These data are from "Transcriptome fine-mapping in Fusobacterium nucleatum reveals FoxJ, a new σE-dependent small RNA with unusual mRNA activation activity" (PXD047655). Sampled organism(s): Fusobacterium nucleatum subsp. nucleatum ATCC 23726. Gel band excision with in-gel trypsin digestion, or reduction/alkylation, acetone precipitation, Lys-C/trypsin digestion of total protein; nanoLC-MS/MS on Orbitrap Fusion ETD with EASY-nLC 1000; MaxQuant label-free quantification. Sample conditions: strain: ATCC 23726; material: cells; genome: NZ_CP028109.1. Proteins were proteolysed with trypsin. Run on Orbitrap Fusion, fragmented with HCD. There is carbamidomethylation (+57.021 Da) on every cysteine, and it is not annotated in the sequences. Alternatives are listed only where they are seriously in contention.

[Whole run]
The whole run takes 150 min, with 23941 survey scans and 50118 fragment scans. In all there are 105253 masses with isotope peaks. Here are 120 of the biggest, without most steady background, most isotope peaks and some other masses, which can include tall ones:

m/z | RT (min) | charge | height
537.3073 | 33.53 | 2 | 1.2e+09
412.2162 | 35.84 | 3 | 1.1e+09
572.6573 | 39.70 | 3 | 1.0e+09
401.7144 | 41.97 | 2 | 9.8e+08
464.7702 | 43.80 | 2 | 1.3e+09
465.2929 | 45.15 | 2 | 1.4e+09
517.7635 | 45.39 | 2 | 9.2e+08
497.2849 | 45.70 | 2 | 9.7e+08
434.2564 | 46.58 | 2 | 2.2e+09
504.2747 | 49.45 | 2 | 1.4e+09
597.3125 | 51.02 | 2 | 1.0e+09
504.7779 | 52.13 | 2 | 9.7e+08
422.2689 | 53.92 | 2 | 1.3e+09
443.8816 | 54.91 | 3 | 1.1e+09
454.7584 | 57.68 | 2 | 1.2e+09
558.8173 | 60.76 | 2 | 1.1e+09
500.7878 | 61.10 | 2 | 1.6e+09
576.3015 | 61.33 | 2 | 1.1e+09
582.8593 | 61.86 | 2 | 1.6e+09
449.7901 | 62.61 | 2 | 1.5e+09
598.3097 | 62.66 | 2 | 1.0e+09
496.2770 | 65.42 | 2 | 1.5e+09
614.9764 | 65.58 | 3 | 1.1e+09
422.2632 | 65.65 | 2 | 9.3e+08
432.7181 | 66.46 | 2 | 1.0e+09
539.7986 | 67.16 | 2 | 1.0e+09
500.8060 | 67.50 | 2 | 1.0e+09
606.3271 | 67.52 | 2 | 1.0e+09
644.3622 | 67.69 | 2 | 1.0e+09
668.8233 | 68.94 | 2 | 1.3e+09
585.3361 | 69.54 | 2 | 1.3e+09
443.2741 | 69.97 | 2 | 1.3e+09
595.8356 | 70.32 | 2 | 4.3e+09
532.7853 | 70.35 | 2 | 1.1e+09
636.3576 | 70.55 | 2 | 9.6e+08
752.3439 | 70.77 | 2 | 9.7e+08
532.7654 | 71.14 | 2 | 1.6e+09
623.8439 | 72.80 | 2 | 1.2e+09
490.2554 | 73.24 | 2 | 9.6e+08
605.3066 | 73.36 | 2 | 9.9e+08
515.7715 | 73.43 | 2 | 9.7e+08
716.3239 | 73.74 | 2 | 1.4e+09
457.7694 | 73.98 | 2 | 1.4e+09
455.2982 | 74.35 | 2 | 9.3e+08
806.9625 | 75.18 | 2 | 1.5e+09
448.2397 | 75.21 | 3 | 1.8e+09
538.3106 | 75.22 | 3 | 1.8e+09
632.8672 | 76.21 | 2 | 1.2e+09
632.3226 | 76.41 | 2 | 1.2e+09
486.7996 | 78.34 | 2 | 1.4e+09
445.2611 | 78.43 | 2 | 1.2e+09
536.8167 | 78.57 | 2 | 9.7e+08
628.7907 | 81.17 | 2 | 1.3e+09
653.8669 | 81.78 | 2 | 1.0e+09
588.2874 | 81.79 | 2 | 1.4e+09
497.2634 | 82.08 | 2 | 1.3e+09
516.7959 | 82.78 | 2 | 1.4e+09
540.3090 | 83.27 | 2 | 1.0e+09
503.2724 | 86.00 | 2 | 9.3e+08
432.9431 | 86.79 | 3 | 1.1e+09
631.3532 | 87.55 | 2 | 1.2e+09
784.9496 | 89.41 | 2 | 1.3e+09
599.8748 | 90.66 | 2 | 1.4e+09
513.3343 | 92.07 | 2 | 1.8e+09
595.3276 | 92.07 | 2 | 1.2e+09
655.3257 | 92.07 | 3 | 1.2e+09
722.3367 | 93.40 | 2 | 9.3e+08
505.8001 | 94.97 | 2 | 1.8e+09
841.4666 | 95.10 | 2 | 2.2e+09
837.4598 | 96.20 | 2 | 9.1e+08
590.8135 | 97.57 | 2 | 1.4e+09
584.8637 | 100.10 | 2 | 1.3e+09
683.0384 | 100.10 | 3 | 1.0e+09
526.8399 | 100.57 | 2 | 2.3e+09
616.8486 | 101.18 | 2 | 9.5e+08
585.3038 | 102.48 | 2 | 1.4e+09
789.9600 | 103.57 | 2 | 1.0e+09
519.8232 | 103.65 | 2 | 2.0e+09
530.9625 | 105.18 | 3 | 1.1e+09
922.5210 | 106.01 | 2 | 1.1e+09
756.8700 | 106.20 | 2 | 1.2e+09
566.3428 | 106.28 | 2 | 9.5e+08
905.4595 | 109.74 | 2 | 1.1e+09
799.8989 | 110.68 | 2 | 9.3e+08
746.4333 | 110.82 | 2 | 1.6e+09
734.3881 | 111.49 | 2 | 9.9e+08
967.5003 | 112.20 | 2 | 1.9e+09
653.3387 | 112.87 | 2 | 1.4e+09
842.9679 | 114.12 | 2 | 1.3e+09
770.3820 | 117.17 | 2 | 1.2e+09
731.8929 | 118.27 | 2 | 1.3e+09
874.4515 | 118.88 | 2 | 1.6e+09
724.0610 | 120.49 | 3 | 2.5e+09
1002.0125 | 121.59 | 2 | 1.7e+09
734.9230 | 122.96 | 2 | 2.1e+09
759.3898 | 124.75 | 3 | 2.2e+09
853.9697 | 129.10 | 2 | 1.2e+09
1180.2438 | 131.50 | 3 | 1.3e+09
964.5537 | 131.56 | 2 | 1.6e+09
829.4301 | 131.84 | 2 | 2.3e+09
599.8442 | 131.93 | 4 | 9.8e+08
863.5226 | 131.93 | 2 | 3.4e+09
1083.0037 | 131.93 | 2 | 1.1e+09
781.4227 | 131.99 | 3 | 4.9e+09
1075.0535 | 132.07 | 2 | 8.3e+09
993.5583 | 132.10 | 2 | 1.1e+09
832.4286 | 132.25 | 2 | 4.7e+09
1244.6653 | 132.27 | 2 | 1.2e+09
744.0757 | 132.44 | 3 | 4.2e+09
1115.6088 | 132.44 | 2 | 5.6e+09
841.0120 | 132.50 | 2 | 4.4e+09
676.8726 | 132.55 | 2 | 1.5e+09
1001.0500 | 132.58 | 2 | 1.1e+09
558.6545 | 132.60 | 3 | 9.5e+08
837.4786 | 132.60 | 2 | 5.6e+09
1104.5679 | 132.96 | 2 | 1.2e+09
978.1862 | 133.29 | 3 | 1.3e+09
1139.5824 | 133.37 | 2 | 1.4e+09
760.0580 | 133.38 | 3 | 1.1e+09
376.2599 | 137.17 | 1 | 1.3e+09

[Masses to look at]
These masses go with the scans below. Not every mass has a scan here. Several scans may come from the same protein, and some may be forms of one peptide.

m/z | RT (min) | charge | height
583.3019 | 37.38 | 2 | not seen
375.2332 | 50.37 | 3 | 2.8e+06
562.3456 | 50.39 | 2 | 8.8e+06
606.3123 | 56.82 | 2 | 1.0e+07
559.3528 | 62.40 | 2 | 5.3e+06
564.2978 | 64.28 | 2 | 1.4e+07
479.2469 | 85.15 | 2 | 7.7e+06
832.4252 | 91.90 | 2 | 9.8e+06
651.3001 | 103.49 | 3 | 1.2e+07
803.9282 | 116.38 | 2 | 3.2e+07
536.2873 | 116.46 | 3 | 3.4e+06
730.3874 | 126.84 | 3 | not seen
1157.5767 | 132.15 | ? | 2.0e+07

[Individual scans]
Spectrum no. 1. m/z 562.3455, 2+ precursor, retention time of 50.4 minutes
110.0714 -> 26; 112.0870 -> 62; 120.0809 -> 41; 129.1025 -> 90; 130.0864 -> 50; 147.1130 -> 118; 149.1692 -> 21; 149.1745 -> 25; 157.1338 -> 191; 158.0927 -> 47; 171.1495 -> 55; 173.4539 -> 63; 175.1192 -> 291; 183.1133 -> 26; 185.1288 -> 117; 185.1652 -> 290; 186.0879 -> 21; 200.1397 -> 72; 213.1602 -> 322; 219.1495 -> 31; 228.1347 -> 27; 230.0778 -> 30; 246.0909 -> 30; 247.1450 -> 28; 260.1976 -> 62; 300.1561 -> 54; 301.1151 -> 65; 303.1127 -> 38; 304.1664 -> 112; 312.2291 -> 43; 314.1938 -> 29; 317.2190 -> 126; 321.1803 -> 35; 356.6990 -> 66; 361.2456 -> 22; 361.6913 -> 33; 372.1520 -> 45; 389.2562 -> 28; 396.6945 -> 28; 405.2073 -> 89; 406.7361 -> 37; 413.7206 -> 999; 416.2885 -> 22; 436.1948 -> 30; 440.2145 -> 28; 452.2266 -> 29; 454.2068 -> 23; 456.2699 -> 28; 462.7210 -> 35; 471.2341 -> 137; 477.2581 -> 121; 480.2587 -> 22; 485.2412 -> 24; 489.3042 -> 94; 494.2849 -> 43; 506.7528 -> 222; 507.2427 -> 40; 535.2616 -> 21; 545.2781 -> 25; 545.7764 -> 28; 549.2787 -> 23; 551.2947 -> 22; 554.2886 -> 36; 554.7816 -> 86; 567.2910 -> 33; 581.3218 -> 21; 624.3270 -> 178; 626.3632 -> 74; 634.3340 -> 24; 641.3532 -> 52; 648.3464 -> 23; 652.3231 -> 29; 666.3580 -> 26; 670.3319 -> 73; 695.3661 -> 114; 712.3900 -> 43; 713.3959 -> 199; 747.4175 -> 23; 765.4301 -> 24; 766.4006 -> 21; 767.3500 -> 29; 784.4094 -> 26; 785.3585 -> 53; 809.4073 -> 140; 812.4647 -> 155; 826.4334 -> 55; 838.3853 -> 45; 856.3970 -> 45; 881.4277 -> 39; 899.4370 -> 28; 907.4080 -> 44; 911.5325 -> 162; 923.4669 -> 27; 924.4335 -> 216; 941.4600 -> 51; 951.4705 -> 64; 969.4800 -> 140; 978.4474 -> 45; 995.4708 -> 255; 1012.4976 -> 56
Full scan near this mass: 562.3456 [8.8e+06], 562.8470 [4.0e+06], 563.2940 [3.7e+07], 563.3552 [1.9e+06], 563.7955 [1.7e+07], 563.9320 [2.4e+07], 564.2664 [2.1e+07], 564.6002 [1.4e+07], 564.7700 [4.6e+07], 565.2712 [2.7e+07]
Peak identities: 147.1130 y1 +K; 260.1976 y2 +L; 361.2456 y3 +T; 489.3042 y5 +GA; 626.3632 y6 +H; 713.3959 y7 +S; 812.4647 y8 +V; 406.7361 y8++; 911.5325 y9 +V; 456.2699 y9++; 213.1602 b2 +VL; 312.2291 b3 +V; 129.1025 y1-H2O; 130.0864 y1-NH3; 185.1652 a2; 110.0714 immonium H
Best hit: VLVVSHGATLK
Confidence: firm, 99%

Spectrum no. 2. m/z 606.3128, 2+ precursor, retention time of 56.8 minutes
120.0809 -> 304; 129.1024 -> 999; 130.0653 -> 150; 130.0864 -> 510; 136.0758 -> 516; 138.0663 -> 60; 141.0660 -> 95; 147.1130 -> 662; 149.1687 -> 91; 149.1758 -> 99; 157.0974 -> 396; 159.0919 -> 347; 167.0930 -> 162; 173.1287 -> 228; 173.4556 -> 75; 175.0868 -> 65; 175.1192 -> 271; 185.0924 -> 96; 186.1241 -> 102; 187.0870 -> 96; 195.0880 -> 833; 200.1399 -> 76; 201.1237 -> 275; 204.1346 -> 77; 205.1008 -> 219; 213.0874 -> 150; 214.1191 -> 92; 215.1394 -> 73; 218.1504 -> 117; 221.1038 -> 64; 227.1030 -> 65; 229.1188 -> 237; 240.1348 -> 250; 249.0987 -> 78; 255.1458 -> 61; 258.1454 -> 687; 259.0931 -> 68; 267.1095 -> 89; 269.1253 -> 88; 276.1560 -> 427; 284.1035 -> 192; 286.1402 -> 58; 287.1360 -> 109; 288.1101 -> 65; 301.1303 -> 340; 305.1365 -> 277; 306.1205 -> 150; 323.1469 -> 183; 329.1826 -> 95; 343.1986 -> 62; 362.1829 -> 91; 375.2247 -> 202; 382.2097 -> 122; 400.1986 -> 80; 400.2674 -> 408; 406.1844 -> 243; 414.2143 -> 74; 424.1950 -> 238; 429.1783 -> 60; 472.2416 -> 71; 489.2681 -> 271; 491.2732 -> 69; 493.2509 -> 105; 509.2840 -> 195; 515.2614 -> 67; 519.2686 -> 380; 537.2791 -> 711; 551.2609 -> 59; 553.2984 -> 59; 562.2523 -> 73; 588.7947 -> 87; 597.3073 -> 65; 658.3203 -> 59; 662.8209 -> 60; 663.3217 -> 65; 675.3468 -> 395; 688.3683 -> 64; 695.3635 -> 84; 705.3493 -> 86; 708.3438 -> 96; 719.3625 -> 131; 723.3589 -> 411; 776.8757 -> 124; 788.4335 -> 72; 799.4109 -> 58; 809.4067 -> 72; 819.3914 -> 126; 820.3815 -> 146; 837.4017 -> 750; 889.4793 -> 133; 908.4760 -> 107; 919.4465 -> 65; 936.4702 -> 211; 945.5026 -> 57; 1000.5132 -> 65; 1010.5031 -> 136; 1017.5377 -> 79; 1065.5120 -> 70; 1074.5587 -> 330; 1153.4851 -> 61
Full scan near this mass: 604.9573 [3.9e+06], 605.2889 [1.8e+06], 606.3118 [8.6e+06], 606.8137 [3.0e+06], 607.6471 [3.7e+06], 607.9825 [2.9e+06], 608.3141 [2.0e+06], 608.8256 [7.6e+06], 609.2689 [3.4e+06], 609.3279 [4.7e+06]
Peak identities: 147.1130 y1 +K; 276.1560 y2 +E; 375.2247 y3 +V; 489.2681 y4 +N; 675.3468 y5 +W; 788.4335 y6 +I; 889.4793 y7 +T; 1017.5377 y8 +Q; 1074.5587 y9 +G; 195.0880 b2 +HG; 323.1469 b3 +Q; 424.1950 b4 +T; 537.2791 b5 +I; 723.3589 b6 +W; 362.1829 b6++; 837.4017 b7 +N; 936.4702 b8 +V; 1065.5120 b9 +E; 129.1024 y1-H2O; 130.0864 y1-NH3; 258.1454 y2-H2O; 472.2416 y4-NH3; 658.3203 y5-NH3; 1000.5132 y8-NH3; 305.1365 b3-H2O; 306.1205 b3-NH3; 406.1844 b4-H2O; 519.2686 b5-H2O; 705.3493 b6-H2O; 819.3914 b7-H2O; 820.3815 b7-NH3; 919.4465 b8-NH3; 167.0930 a2; 509.2840 a5; 695.3635 a6; 809.4067 a7; 908.4760 a8; 597.3073 precursor-H2O++; 186.1241 int(NV-CO); 201.1237 int(VE-CO); 214.1191 int(NV); 215.1394 int(TI); 229.1188 int(VE); 269.1253 int(GQT-H2O); 287.1360 int(GQT); 301.1303 int(WN); 343.1986 int(QTI); 400.1986 int(WNV); 414.2143 int(IWN); 515.2614 int(TIWN); 159.0919 immonium W
Best hit: HGQTIWNVEK
Confidence: firm, 99%

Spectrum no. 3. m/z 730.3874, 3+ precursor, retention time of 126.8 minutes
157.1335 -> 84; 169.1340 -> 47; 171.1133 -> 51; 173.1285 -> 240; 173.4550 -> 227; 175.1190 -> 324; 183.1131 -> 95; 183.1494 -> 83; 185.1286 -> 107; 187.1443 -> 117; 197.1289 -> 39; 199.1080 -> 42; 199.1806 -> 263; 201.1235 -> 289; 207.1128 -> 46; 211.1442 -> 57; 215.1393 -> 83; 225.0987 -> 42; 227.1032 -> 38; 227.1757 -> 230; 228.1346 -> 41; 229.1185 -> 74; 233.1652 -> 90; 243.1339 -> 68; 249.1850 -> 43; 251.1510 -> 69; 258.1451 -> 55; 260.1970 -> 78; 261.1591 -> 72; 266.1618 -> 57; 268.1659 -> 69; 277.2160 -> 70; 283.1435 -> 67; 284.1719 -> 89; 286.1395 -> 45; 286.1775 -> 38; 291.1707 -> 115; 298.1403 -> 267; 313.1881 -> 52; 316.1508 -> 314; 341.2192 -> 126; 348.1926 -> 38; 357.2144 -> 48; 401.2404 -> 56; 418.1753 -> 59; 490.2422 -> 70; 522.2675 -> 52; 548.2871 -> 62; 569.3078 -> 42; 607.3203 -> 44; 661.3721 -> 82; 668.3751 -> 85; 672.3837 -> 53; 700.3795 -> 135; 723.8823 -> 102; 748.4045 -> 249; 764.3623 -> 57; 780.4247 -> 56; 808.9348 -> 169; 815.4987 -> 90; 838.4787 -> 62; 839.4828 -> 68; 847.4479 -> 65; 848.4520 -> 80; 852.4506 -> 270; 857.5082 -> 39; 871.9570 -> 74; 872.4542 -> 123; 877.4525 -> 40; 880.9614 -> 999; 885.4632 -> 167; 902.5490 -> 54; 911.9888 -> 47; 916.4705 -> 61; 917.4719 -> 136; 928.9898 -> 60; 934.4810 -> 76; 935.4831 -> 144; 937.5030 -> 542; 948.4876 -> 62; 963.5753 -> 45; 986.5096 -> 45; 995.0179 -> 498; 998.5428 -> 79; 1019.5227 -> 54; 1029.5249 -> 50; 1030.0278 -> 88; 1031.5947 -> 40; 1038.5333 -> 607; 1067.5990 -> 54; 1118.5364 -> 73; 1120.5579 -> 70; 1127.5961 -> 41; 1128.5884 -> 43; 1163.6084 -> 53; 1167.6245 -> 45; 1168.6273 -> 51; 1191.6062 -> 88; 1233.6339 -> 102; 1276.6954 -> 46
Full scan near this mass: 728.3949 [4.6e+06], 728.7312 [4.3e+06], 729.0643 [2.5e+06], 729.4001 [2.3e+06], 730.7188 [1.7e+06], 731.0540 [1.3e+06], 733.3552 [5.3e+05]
Peak identities: 175.1190 y1 +R; 548.2871 y4 +LME; 661.3721 y5 +L; 748.4045 y6 +S; 885.4632 y7 +H; 998.5428 y8 +I; 1127.5961 y9 +E; 723.8823 y11++ +YR; 780.4247 y12++ +I; 808.9348 y13++ +G; 852.4506 y14++ +S; 880.9614 y15++ +G; 937.5030 y16++ +L; 995.0179 y17++ +D; 1038.5333 y18++ +S; 201.1235 b2 +LS; 316.1508 b3 +D; 1191.6062 b11; 418.1753 y3-NH3; 871.9570 y15-H2O++; 872.4542 y15-NH3++; 928.9898 y16-NH3++; 986.5096 y17-NH3++; 1029.5249 y18-H2O++; 1030.0278 y18-NH3++; 183.1131 b2-H2O; 298.1403 b3-H2O; 173.1285 a2; 1163.6084 a11; 171.1133 int(LG); 199.1806 int(LL-CO); 215.1393 int(EI-CO); 225.0987 int(HS); 227.1757 int(LL); 229.1185 int(DL); 243.1339 int(EI); 251.1510 int(IH); 258.1451 int(LGS); 286.1395 int(DLG)
Best hit: LSDLGSGIYREIHSLLMER
Confidence: firm, 99%

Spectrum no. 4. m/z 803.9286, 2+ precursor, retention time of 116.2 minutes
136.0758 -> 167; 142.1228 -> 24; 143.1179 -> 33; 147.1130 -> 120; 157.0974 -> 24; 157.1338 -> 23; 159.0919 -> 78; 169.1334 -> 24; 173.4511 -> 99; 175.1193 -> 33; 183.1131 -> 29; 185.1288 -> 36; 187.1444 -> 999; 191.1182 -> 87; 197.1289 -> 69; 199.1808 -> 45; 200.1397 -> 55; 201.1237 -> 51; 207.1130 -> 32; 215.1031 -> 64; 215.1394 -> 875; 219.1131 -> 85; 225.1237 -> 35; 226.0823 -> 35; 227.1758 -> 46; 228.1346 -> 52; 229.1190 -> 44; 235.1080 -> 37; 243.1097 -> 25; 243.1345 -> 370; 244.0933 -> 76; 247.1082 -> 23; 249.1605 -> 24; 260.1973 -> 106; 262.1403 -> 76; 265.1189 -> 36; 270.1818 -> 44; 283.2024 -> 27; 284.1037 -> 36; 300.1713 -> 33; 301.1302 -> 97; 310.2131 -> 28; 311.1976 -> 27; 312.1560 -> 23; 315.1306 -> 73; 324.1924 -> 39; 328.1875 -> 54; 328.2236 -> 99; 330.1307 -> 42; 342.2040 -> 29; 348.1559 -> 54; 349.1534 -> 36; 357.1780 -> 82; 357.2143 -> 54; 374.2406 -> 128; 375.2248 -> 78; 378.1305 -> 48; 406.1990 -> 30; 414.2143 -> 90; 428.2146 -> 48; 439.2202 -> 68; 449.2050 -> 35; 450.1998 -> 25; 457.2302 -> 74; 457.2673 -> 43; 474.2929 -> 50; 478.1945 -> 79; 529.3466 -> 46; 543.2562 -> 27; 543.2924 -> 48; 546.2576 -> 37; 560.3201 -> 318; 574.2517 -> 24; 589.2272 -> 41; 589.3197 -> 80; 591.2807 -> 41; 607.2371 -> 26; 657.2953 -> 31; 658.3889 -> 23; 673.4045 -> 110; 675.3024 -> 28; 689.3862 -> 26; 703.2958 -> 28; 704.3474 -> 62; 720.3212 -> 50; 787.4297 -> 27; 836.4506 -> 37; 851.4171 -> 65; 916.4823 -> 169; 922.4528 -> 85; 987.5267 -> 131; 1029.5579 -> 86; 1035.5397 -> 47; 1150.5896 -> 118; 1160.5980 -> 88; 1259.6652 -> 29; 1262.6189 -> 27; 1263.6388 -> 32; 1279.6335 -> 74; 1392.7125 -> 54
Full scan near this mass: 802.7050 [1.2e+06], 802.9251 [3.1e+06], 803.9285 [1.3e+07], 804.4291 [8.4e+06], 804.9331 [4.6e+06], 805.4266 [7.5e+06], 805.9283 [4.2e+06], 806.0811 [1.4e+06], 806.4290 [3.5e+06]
Peak identities: 147.1130 y1 +K; 260.1973 y2 +I; 374.2406 y3 +N; 560.3201 y4 +W; 673.4045 y5 +I; 916.4823 y7 +NE; 987.5267 y8 +A; 1150.5896 y9 +Y; 1279.6335 y10 +E; 1392.7125 y11 +L; 215.1394 b2 +TI; 328.2236 b3 +L; 457.2673 b4 +E; 357.2143 y3-NH3; 543.2924 y4-NH3; 197.1289 b2-H2O; 310.2131 b3-H2O; 187.1444 a2; 199.1808 int(IL-CO); 200.1397 int(NI-CO); 207.1130 int(YA-CO); 225.1237 int(LE-H2O); 226.0823 int(NE-H2O); 227.1758 int(IL); 228.1346 int(NI); 235.1080 int(YA); 243.1345 int(LE); 244.0933 int(NE); 300.1713 int(IW); 301.1302 int(WN); 315.1306 int(ANE); 349.1534 int(YAN); 357.1780 int(NEI); 406.1990 int(LEY); 414.2143 int(IWN); 428.2146 int(ANEI); 478.1945 int(EYAN); 543.2562 int(NEIW); 136.0758 immonium Y; 159.0919 immonium W
Best hit: TILEYANEIWNIK
Confidence: firm, 99%

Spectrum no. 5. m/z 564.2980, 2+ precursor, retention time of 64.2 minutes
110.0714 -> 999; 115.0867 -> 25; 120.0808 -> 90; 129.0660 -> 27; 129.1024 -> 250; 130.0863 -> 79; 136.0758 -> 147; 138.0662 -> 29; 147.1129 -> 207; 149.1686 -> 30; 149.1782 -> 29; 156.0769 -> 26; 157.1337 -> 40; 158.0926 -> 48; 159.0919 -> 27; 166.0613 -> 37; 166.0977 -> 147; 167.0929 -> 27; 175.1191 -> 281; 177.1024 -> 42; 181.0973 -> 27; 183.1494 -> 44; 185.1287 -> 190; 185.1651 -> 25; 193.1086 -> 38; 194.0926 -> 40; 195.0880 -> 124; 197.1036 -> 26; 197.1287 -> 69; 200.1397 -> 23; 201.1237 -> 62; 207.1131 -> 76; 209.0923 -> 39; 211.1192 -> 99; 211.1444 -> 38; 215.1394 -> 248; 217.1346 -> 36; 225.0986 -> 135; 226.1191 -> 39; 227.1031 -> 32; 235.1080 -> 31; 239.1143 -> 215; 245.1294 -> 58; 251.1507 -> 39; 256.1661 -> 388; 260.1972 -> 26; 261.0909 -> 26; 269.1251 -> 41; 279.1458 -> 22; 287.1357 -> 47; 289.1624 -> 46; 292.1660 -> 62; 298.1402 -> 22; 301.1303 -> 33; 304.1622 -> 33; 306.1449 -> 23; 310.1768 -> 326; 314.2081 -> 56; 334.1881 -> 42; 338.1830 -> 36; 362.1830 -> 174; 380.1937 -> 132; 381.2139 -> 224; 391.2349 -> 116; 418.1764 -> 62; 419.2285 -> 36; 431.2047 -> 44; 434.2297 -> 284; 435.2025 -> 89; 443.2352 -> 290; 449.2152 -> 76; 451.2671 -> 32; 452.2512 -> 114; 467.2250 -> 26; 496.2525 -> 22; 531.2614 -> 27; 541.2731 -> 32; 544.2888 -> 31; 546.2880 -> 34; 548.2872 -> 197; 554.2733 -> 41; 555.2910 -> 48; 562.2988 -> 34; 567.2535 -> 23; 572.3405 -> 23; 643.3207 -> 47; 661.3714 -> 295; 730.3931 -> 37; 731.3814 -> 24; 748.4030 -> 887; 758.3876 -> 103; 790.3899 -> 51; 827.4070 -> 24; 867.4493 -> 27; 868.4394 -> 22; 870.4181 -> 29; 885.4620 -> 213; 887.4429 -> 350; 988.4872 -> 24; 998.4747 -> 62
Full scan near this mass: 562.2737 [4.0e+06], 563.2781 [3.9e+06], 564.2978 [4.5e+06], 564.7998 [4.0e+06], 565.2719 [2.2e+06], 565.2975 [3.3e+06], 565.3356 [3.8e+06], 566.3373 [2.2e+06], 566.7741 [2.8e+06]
Compared with scan 3, this peptide measures about 1061.56 Da lighter. Shared peaks include that scan's y1, y4, y5, y6 and y7.
Peak identities: 175.1191 y1 +R; 304.1622 y2 +E; 435.2025 y3 +M; 548.2872 y4 +L; 661.3714 y5 +L; 748.4030 y6 +S; 885.4620 y7 +H; 443.2352 y7++; 380.1937 b3 +EIH; 467.2250 b4 +S; 158.0926 y1-NH3; 287.1357 y2-NH3; 418.1764 y3-NH3; 531.2614 y4-NH3; 730.3931 y6-H2O; 731.3814 y6-NH3; 867.4493 y7-H2O; 868.4394 y7-NH3; 434.2297 y7-H2O++; 362.1830 b3-H2O; 449.2152 b4-H2O; 562.2988 b5-H2O; 215.1394 a2; 555.2910 precursor-H2O++; 197.1036 int(HS-CO); 201.1237 int(SL); 225.0986 int(HS); 251.1507 int(IH); 261.0909 int(ME); 314.2081 int(SLL); 338.1830 int(IHS); 451.2671 int(IHSL); 110.0714 immonium H
Best hit: EIHSLLMER
Confidence: firm, 99%

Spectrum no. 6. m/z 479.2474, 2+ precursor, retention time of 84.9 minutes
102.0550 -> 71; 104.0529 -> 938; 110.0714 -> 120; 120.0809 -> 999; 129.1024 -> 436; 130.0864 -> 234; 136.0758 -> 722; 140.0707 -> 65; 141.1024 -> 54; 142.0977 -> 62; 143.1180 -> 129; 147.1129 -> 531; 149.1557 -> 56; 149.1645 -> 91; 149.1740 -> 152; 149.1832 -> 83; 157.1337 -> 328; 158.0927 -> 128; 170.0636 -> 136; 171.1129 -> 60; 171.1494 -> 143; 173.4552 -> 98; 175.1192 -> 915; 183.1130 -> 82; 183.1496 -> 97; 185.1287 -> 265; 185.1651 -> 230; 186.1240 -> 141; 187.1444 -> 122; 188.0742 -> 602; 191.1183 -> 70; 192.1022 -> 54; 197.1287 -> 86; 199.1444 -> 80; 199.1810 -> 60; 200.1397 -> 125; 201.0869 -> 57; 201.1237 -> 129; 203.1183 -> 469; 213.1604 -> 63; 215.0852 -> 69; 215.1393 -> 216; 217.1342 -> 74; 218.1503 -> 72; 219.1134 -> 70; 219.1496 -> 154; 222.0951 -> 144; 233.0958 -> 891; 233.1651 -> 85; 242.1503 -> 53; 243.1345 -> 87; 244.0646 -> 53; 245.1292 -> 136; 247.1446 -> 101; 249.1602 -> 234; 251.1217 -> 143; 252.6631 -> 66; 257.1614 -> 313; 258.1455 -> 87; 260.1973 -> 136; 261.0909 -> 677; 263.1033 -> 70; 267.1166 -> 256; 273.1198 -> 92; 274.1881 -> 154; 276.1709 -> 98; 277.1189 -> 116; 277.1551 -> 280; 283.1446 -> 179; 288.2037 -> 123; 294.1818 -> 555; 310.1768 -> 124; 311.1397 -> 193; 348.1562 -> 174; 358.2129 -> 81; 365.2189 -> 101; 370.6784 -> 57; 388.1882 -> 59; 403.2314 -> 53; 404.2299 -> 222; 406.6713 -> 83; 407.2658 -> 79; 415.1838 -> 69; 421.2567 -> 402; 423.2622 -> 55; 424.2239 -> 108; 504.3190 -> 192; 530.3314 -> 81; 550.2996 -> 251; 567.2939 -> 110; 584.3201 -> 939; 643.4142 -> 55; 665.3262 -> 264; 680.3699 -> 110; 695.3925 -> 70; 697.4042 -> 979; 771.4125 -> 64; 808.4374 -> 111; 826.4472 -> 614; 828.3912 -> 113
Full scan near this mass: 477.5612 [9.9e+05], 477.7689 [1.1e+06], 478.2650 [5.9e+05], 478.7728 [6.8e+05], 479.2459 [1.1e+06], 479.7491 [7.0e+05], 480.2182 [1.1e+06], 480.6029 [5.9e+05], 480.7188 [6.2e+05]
Peak identities: 175.1192 y1 +R; 274.1881 y2 +V; 421.2567 y3 +F; 584.3201 y4 +Y; 697.4042 y5 +I; 826.4472 y6 +E; 261.0909 b2 +ME; 158.0927 y1-NH3; 257.1614 y2-NH3; 404.2299 y3-NH3; 567.2939 y4-NH3; 808.4374 y6-H2O; 233.0958 a2; 215.1393 int(EI-CO); 219.1496 int(FV-CO); 243.1345 int(EI); 247.1446 int(FV); 249.1602 int(IY-CO); 277.1551 int(IY); 283.1446 int(YF-CO); 311.1397 int(YF); 424.2239 int(IYF); 102.0550 immonium E; 104.0529 immonium M; 120.0809 immonium F; 136.0758 immonium Y
Best hit: MEIYFVR
Confidence: firm, 99%
Likely co-fragmented peptide: MYDFLDR (2+, m/z 480.22): 403.2314 y3; 550.2996 y4; 665.3262 y5; 828.3912 y6

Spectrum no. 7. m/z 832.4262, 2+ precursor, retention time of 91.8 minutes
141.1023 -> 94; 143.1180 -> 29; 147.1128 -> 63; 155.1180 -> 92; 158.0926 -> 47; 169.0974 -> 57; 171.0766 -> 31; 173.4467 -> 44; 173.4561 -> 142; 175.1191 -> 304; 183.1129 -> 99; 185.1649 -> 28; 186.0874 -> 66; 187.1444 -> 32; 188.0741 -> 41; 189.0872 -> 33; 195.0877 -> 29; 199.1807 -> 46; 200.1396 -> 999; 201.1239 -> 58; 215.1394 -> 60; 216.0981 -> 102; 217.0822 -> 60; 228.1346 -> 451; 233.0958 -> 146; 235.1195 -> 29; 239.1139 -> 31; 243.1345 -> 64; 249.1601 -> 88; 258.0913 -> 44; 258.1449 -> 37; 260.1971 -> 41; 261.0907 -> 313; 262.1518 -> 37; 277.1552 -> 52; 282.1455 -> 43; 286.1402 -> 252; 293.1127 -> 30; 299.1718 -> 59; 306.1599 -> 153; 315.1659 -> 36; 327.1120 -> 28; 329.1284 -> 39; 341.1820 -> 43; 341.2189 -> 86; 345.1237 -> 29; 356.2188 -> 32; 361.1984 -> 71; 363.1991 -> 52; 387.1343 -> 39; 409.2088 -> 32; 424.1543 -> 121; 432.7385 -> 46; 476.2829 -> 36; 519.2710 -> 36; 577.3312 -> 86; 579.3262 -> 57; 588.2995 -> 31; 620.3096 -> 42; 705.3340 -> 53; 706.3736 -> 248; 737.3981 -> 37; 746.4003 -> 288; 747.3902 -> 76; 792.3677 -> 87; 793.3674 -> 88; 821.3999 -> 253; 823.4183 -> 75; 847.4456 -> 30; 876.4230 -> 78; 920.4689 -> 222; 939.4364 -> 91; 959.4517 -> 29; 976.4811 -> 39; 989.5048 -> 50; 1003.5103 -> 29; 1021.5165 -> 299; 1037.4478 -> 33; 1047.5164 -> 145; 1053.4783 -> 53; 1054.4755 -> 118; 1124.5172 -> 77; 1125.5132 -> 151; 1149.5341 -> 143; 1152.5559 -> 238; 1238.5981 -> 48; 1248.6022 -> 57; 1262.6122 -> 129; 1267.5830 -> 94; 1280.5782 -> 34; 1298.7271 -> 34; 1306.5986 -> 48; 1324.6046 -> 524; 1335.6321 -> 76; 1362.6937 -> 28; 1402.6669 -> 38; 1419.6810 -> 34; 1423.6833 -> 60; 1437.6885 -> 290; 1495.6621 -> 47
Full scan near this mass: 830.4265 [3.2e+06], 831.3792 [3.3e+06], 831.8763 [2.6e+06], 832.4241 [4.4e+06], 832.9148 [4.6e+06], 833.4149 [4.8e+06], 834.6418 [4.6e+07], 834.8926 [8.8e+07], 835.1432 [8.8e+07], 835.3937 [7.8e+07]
Peak identities: 175.1191 y1 +R; 262.1518 y2 +S; 579.3262 y5 +VFA; 432.7385 y7++ +RE; 746.4003 y13++; 286.1402 b3 +GDI; 158.0926 y1-NH3; 847.4456 y7-NH3; 976.4811 y8-NH3; 1047.5164 y9-NH3; 588.2995 y10-NH3++; 1262.6122 y11-NH3; 737.3981 y13-H2O++; 258.1449 a3; 823.4183 precursor-H2O++
Best hit: GDIVSQAEREVFASR
Confidence: good, 85%
Alternatives: none of these [speculative, 15%]
Likely co-fragmented peptide: MEYLANFSGEVNMR (2+, m/z 830.88): 261.0907 b2; 306.1599 y2; 424.1543 b3; 519.2710 y4; 705.3340 y6; 792.3677 y7; 939.4364 y8; 1053.4783 y9; 1124.5172 y10

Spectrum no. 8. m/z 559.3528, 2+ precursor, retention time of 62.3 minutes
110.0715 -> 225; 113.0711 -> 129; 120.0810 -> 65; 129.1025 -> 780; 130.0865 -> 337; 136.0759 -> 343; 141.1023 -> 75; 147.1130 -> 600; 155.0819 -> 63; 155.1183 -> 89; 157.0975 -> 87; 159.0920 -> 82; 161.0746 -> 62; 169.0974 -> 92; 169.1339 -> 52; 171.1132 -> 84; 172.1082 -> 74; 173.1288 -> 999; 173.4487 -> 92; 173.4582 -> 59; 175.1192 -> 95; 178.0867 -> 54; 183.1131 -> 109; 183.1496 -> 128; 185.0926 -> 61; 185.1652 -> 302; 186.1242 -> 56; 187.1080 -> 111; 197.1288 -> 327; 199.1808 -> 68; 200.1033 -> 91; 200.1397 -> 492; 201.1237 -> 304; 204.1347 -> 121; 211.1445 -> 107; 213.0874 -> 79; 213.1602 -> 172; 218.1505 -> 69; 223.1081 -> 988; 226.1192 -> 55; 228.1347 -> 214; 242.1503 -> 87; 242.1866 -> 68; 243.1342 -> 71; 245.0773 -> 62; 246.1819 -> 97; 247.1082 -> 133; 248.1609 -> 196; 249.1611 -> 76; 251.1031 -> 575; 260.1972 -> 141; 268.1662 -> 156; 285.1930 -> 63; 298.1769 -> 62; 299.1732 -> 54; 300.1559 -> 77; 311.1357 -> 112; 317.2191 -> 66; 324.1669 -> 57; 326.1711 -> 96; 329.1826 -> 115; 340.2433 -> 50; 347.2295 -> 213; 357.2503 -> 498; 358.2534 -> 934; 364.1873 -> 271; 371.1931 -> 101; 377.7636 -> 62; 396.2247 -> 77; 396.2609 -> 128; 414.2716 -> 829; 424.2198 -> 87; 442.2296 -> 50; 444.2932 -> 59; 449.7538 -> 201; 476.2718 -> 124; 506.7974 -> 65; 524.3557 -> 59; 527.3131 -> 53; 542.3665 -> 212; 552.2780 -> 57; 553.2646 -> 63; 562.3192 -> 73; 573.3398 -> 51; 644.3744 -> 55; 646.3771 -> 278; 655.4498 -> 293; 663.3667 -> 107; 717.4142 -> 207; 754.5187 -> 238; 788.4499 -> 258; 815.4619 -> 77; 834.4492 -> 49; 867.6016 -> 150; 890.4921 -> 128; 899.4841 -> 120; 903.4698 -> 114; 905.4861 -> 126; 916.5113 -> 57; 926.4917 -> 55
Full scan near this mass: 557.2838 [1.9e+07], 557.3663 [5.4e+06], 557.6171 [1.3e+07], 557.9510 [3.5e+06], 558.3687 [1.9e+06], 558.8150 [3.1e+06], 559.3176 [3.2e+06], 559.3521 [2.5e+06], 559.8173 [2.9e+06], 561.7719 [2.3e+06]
Peak identities: no assignments
Best hit: no reliable match
Several fragments fit a peptide of similar m/z: SLQAAGLEVTK (2+, m/z 558.82): 147.1130 y1; 201.1237 b2; 248.1609 y2; 329.1826 b3; 347.2295 y3; 476.2718 y4; 646.3771 y6; 717.4142 y7; 788.4499 y8; 916.5113 y9

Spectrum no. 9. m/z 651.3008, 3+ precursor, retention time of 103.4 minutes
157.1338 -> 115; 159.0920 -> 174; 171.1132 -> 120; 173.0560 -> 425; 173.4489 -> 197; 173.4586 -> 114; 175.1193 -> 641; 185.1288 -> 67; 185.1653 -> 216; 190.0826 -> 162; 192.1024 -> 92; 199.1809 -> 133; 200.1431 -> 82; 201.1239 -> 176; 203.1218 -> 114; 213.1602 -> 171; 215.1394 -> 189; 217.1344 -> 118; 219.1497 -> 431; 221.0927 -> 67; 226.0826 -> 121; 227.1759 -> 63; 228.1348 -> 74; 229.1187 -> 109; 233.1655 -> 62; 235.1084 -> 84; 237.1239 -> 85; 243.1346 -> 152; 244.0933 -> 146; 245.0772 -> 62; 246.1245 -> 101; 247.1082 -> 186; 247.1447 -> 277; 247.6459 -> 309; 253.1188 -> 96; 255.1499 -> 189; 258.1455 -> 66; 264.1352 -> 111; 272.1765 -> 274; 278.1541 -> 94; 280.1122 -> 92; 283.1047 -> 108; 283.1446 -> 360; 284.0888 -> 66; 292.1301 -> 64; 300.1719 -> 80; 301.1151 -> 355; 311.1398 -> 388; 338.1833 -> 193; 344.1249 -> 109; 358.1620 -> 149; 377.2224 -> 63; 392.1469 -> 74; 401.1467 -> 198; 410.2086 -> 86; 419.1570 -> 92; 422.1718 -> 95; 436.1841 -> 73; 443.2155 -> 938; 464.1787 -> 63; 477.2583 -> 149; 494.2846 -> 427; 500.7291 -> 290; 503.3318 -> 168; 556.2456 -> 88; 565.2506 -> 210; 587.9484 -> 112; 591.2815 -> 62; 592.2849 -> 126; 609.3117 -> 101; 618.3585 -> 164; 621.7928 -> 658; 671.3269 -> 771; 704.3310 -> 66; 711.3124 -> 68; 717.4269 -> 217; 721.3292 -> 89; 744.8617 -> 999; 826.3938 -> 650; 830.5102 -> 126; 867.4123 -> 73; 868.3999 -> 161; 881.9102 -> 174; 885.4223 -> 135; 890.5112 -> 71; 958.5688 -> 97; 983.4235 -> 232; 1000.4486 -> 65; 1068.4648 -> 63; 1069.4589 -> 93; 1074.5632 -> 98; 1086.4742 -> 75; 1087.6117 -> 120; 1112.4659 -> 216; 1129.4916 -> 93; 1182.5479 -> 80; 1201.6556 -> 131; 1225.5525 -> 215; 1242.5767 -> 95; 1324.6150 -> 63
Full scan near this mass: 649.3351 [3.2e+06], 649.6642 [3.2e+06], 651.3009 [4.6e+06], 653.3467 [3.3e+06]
Peak identities: 175.1193 y1 +R; 494.2846 y3 +YR; 247.6459 y3++; 609.3117 y4 +D; 885.4223 y6 +FE; 443.2155 y6++; 1000.4486 y7 +D; 500.7291 y7++; 1129.4916 y8 +E; 565.2506 y8++; 1242.5767 y9 +L; 621.7928 y9++; 671.3269 y10++ +V; 744.8617 y11++ +F; 826.3938 y12++ +Y; 173.0560 b2 +GD; 301.1151 b3 +Q; 464.1787 b4 +Y; 477.2583 y3-NH3; 592.2849 y4-NH3; 721.3292 y5-NH3; 867.4123 y6-H2O; 868.3999 y6-NH3; 983.4235 y7-NH3; 1112.4659 y8-NH3; 556.2456 y8-H2O++; 1225.5525 y9-NH3; 1324.6150 y10-NH3; 881.9102 y13-NH3++; 283.1047 b3-H2O; 284.0888 b3-NH3; 436.1841 a4; 185.1653 int(VL-CO); 213.1602 int(VL); 215.1394 int(LE-CO); 219.1497 int(FV-CO); 243.1346 int(LE); 244.0933 int(DQ); 245.0772 int(ED); 247.1447 int(FV); 264.1352 int(QY-CO); 283.1446 int(YF-CO); 292.1301 int(QY); 311.1398 int(YF); 358.1620 int(LED); 392.1469 int(EDF); 410.2086 int(YFV)
Best hit: GDQYFVLEDFEDYRR
Confidence: firm, 99%

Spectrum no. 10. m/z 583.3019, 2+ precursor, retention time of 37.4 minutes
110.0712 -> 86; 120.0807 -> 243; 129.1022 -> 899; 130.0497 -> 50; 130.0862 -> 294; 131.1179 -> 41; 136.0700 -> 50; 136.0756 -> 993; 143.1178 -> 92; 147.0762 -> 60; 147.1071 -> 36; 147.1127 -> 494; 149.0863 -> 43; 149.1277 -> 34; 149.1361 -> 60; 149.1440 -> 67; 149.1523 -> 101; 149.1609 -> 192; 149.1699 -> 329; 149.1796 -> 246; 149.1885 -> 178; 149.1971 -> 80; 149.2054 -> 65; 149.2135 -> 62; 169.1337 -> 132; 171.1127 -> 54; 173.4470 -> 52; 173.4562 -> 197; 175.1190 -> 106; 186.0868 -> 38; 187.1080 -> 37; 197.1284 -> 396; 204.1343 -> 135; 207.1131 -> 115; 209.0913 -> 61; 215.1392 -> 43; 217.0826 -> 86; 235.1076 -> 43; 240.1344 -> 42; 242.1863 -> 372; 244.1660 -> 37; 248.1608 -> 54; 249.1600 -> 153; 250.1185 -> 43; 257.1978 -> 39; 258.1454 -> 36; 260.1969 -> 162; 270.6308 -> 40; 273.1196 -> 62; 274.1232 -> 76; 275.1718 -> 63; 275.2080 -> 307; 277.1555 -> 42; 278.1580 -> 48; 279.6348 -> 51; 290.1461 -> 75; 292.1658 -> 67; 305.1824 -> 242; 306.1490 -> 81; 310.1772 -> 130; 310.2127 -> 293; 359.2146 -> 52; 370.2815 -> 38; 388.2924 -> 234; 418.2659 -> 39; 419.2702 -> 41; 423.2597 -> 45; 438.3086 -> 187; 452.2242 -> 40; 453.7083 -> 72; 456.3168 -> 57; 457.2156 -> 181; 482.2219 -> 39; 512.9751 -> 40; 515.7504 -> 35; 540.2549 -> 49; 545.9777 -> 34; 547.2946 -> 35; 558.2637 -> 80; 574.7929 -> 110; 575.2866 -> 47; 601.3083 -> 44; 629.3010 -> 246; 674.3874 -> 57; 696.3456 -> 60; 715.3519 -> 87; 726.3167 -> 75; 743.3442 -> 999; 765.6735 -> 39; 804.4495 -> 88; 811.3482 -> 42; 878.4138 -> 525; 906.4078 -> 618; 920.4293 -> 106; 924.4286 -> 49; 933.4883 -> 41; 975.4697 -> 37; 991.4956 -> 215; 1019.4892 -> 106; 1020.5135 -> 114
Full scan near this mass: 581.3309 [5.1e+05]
Peak identities: 147.1127 y1 +K; 260.1969 y2 +I; 423.2597 y3 +Y; 457.2156 b4; 558.2637 b5 +T; 279.6348 b5++; 629.3010 b6 +A; 743.3442 b7 +N; 906.4078 b8 +Y; 453.7083 b8++; 1019.4892 b9 +I; 129.1022 y1-H2O; 130.0862 y1-NH3; 242.1863 y2-H2O; 540.2549 b5-H2O; 270.6308 b5-H2O++; 306.1490 b6-H2O++; 726.3167 b7-NH3; 601.3083 a6; 715.3519 a7; 878.4138 a8; 991.4956 a9; 574.7929 precursor-NH3++; 136.0756 immonium Y
Best hit: RANDTANYIK
Confidence: firm, 99%

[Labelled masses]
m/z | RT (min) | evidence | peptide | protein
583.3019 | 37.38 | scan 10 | RANDTANYIK | Phosphoglycerate mutase family protein (D5RDS7)
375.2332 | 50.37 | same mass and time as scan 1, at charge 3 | VLVVSHGATLK | Phosphoglycerate mutase family protein (D5RDS7)
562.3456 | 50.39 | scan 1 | VLVVSHGATLK | Phosphoglycerate mutase family protein (D5RDS7)
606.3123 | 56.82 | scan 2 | HGQTIWNVEK | Phosphoglycerate mutase family protein (D5RDS7)
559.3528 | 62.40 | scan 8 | unknown | -
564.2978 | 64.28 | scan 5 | EIHSLLMER | glgP
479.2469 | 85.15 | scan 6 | MEIYFVR | Phosphoglycerate mutase family protein (D5RDS7)
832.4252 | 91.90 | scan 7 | GDIVSQAEREVFASR | ureG
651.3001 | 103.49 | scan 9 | GDQYFVLEDFEDYRR | glgP
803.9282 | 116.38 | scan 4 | TILEYANEIWNIK | glgP
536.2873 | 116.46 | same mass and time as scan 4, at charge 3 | TILEYANEIWNIK | glgP
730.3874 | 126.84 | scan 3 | LSDLGSGIYREIHSLLMER | glgP
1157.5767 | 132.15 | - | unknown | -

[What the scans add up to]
- Scans 1, 2, 6 and 10: 4 peptides of Phosphoglycerate mutase family protein (HMPREF0397_1362, D5RDS7). These scans cover residues 1-17, 57-66 and 147-157 of its 206 residues.
- Scans 3, 4, 5 and 9: 4 peptides of Alpha-1,4 glucan phosphorylase (glgP, D5RDL7). These scans cover residues 730-763 and 797-809 of its 814 residues.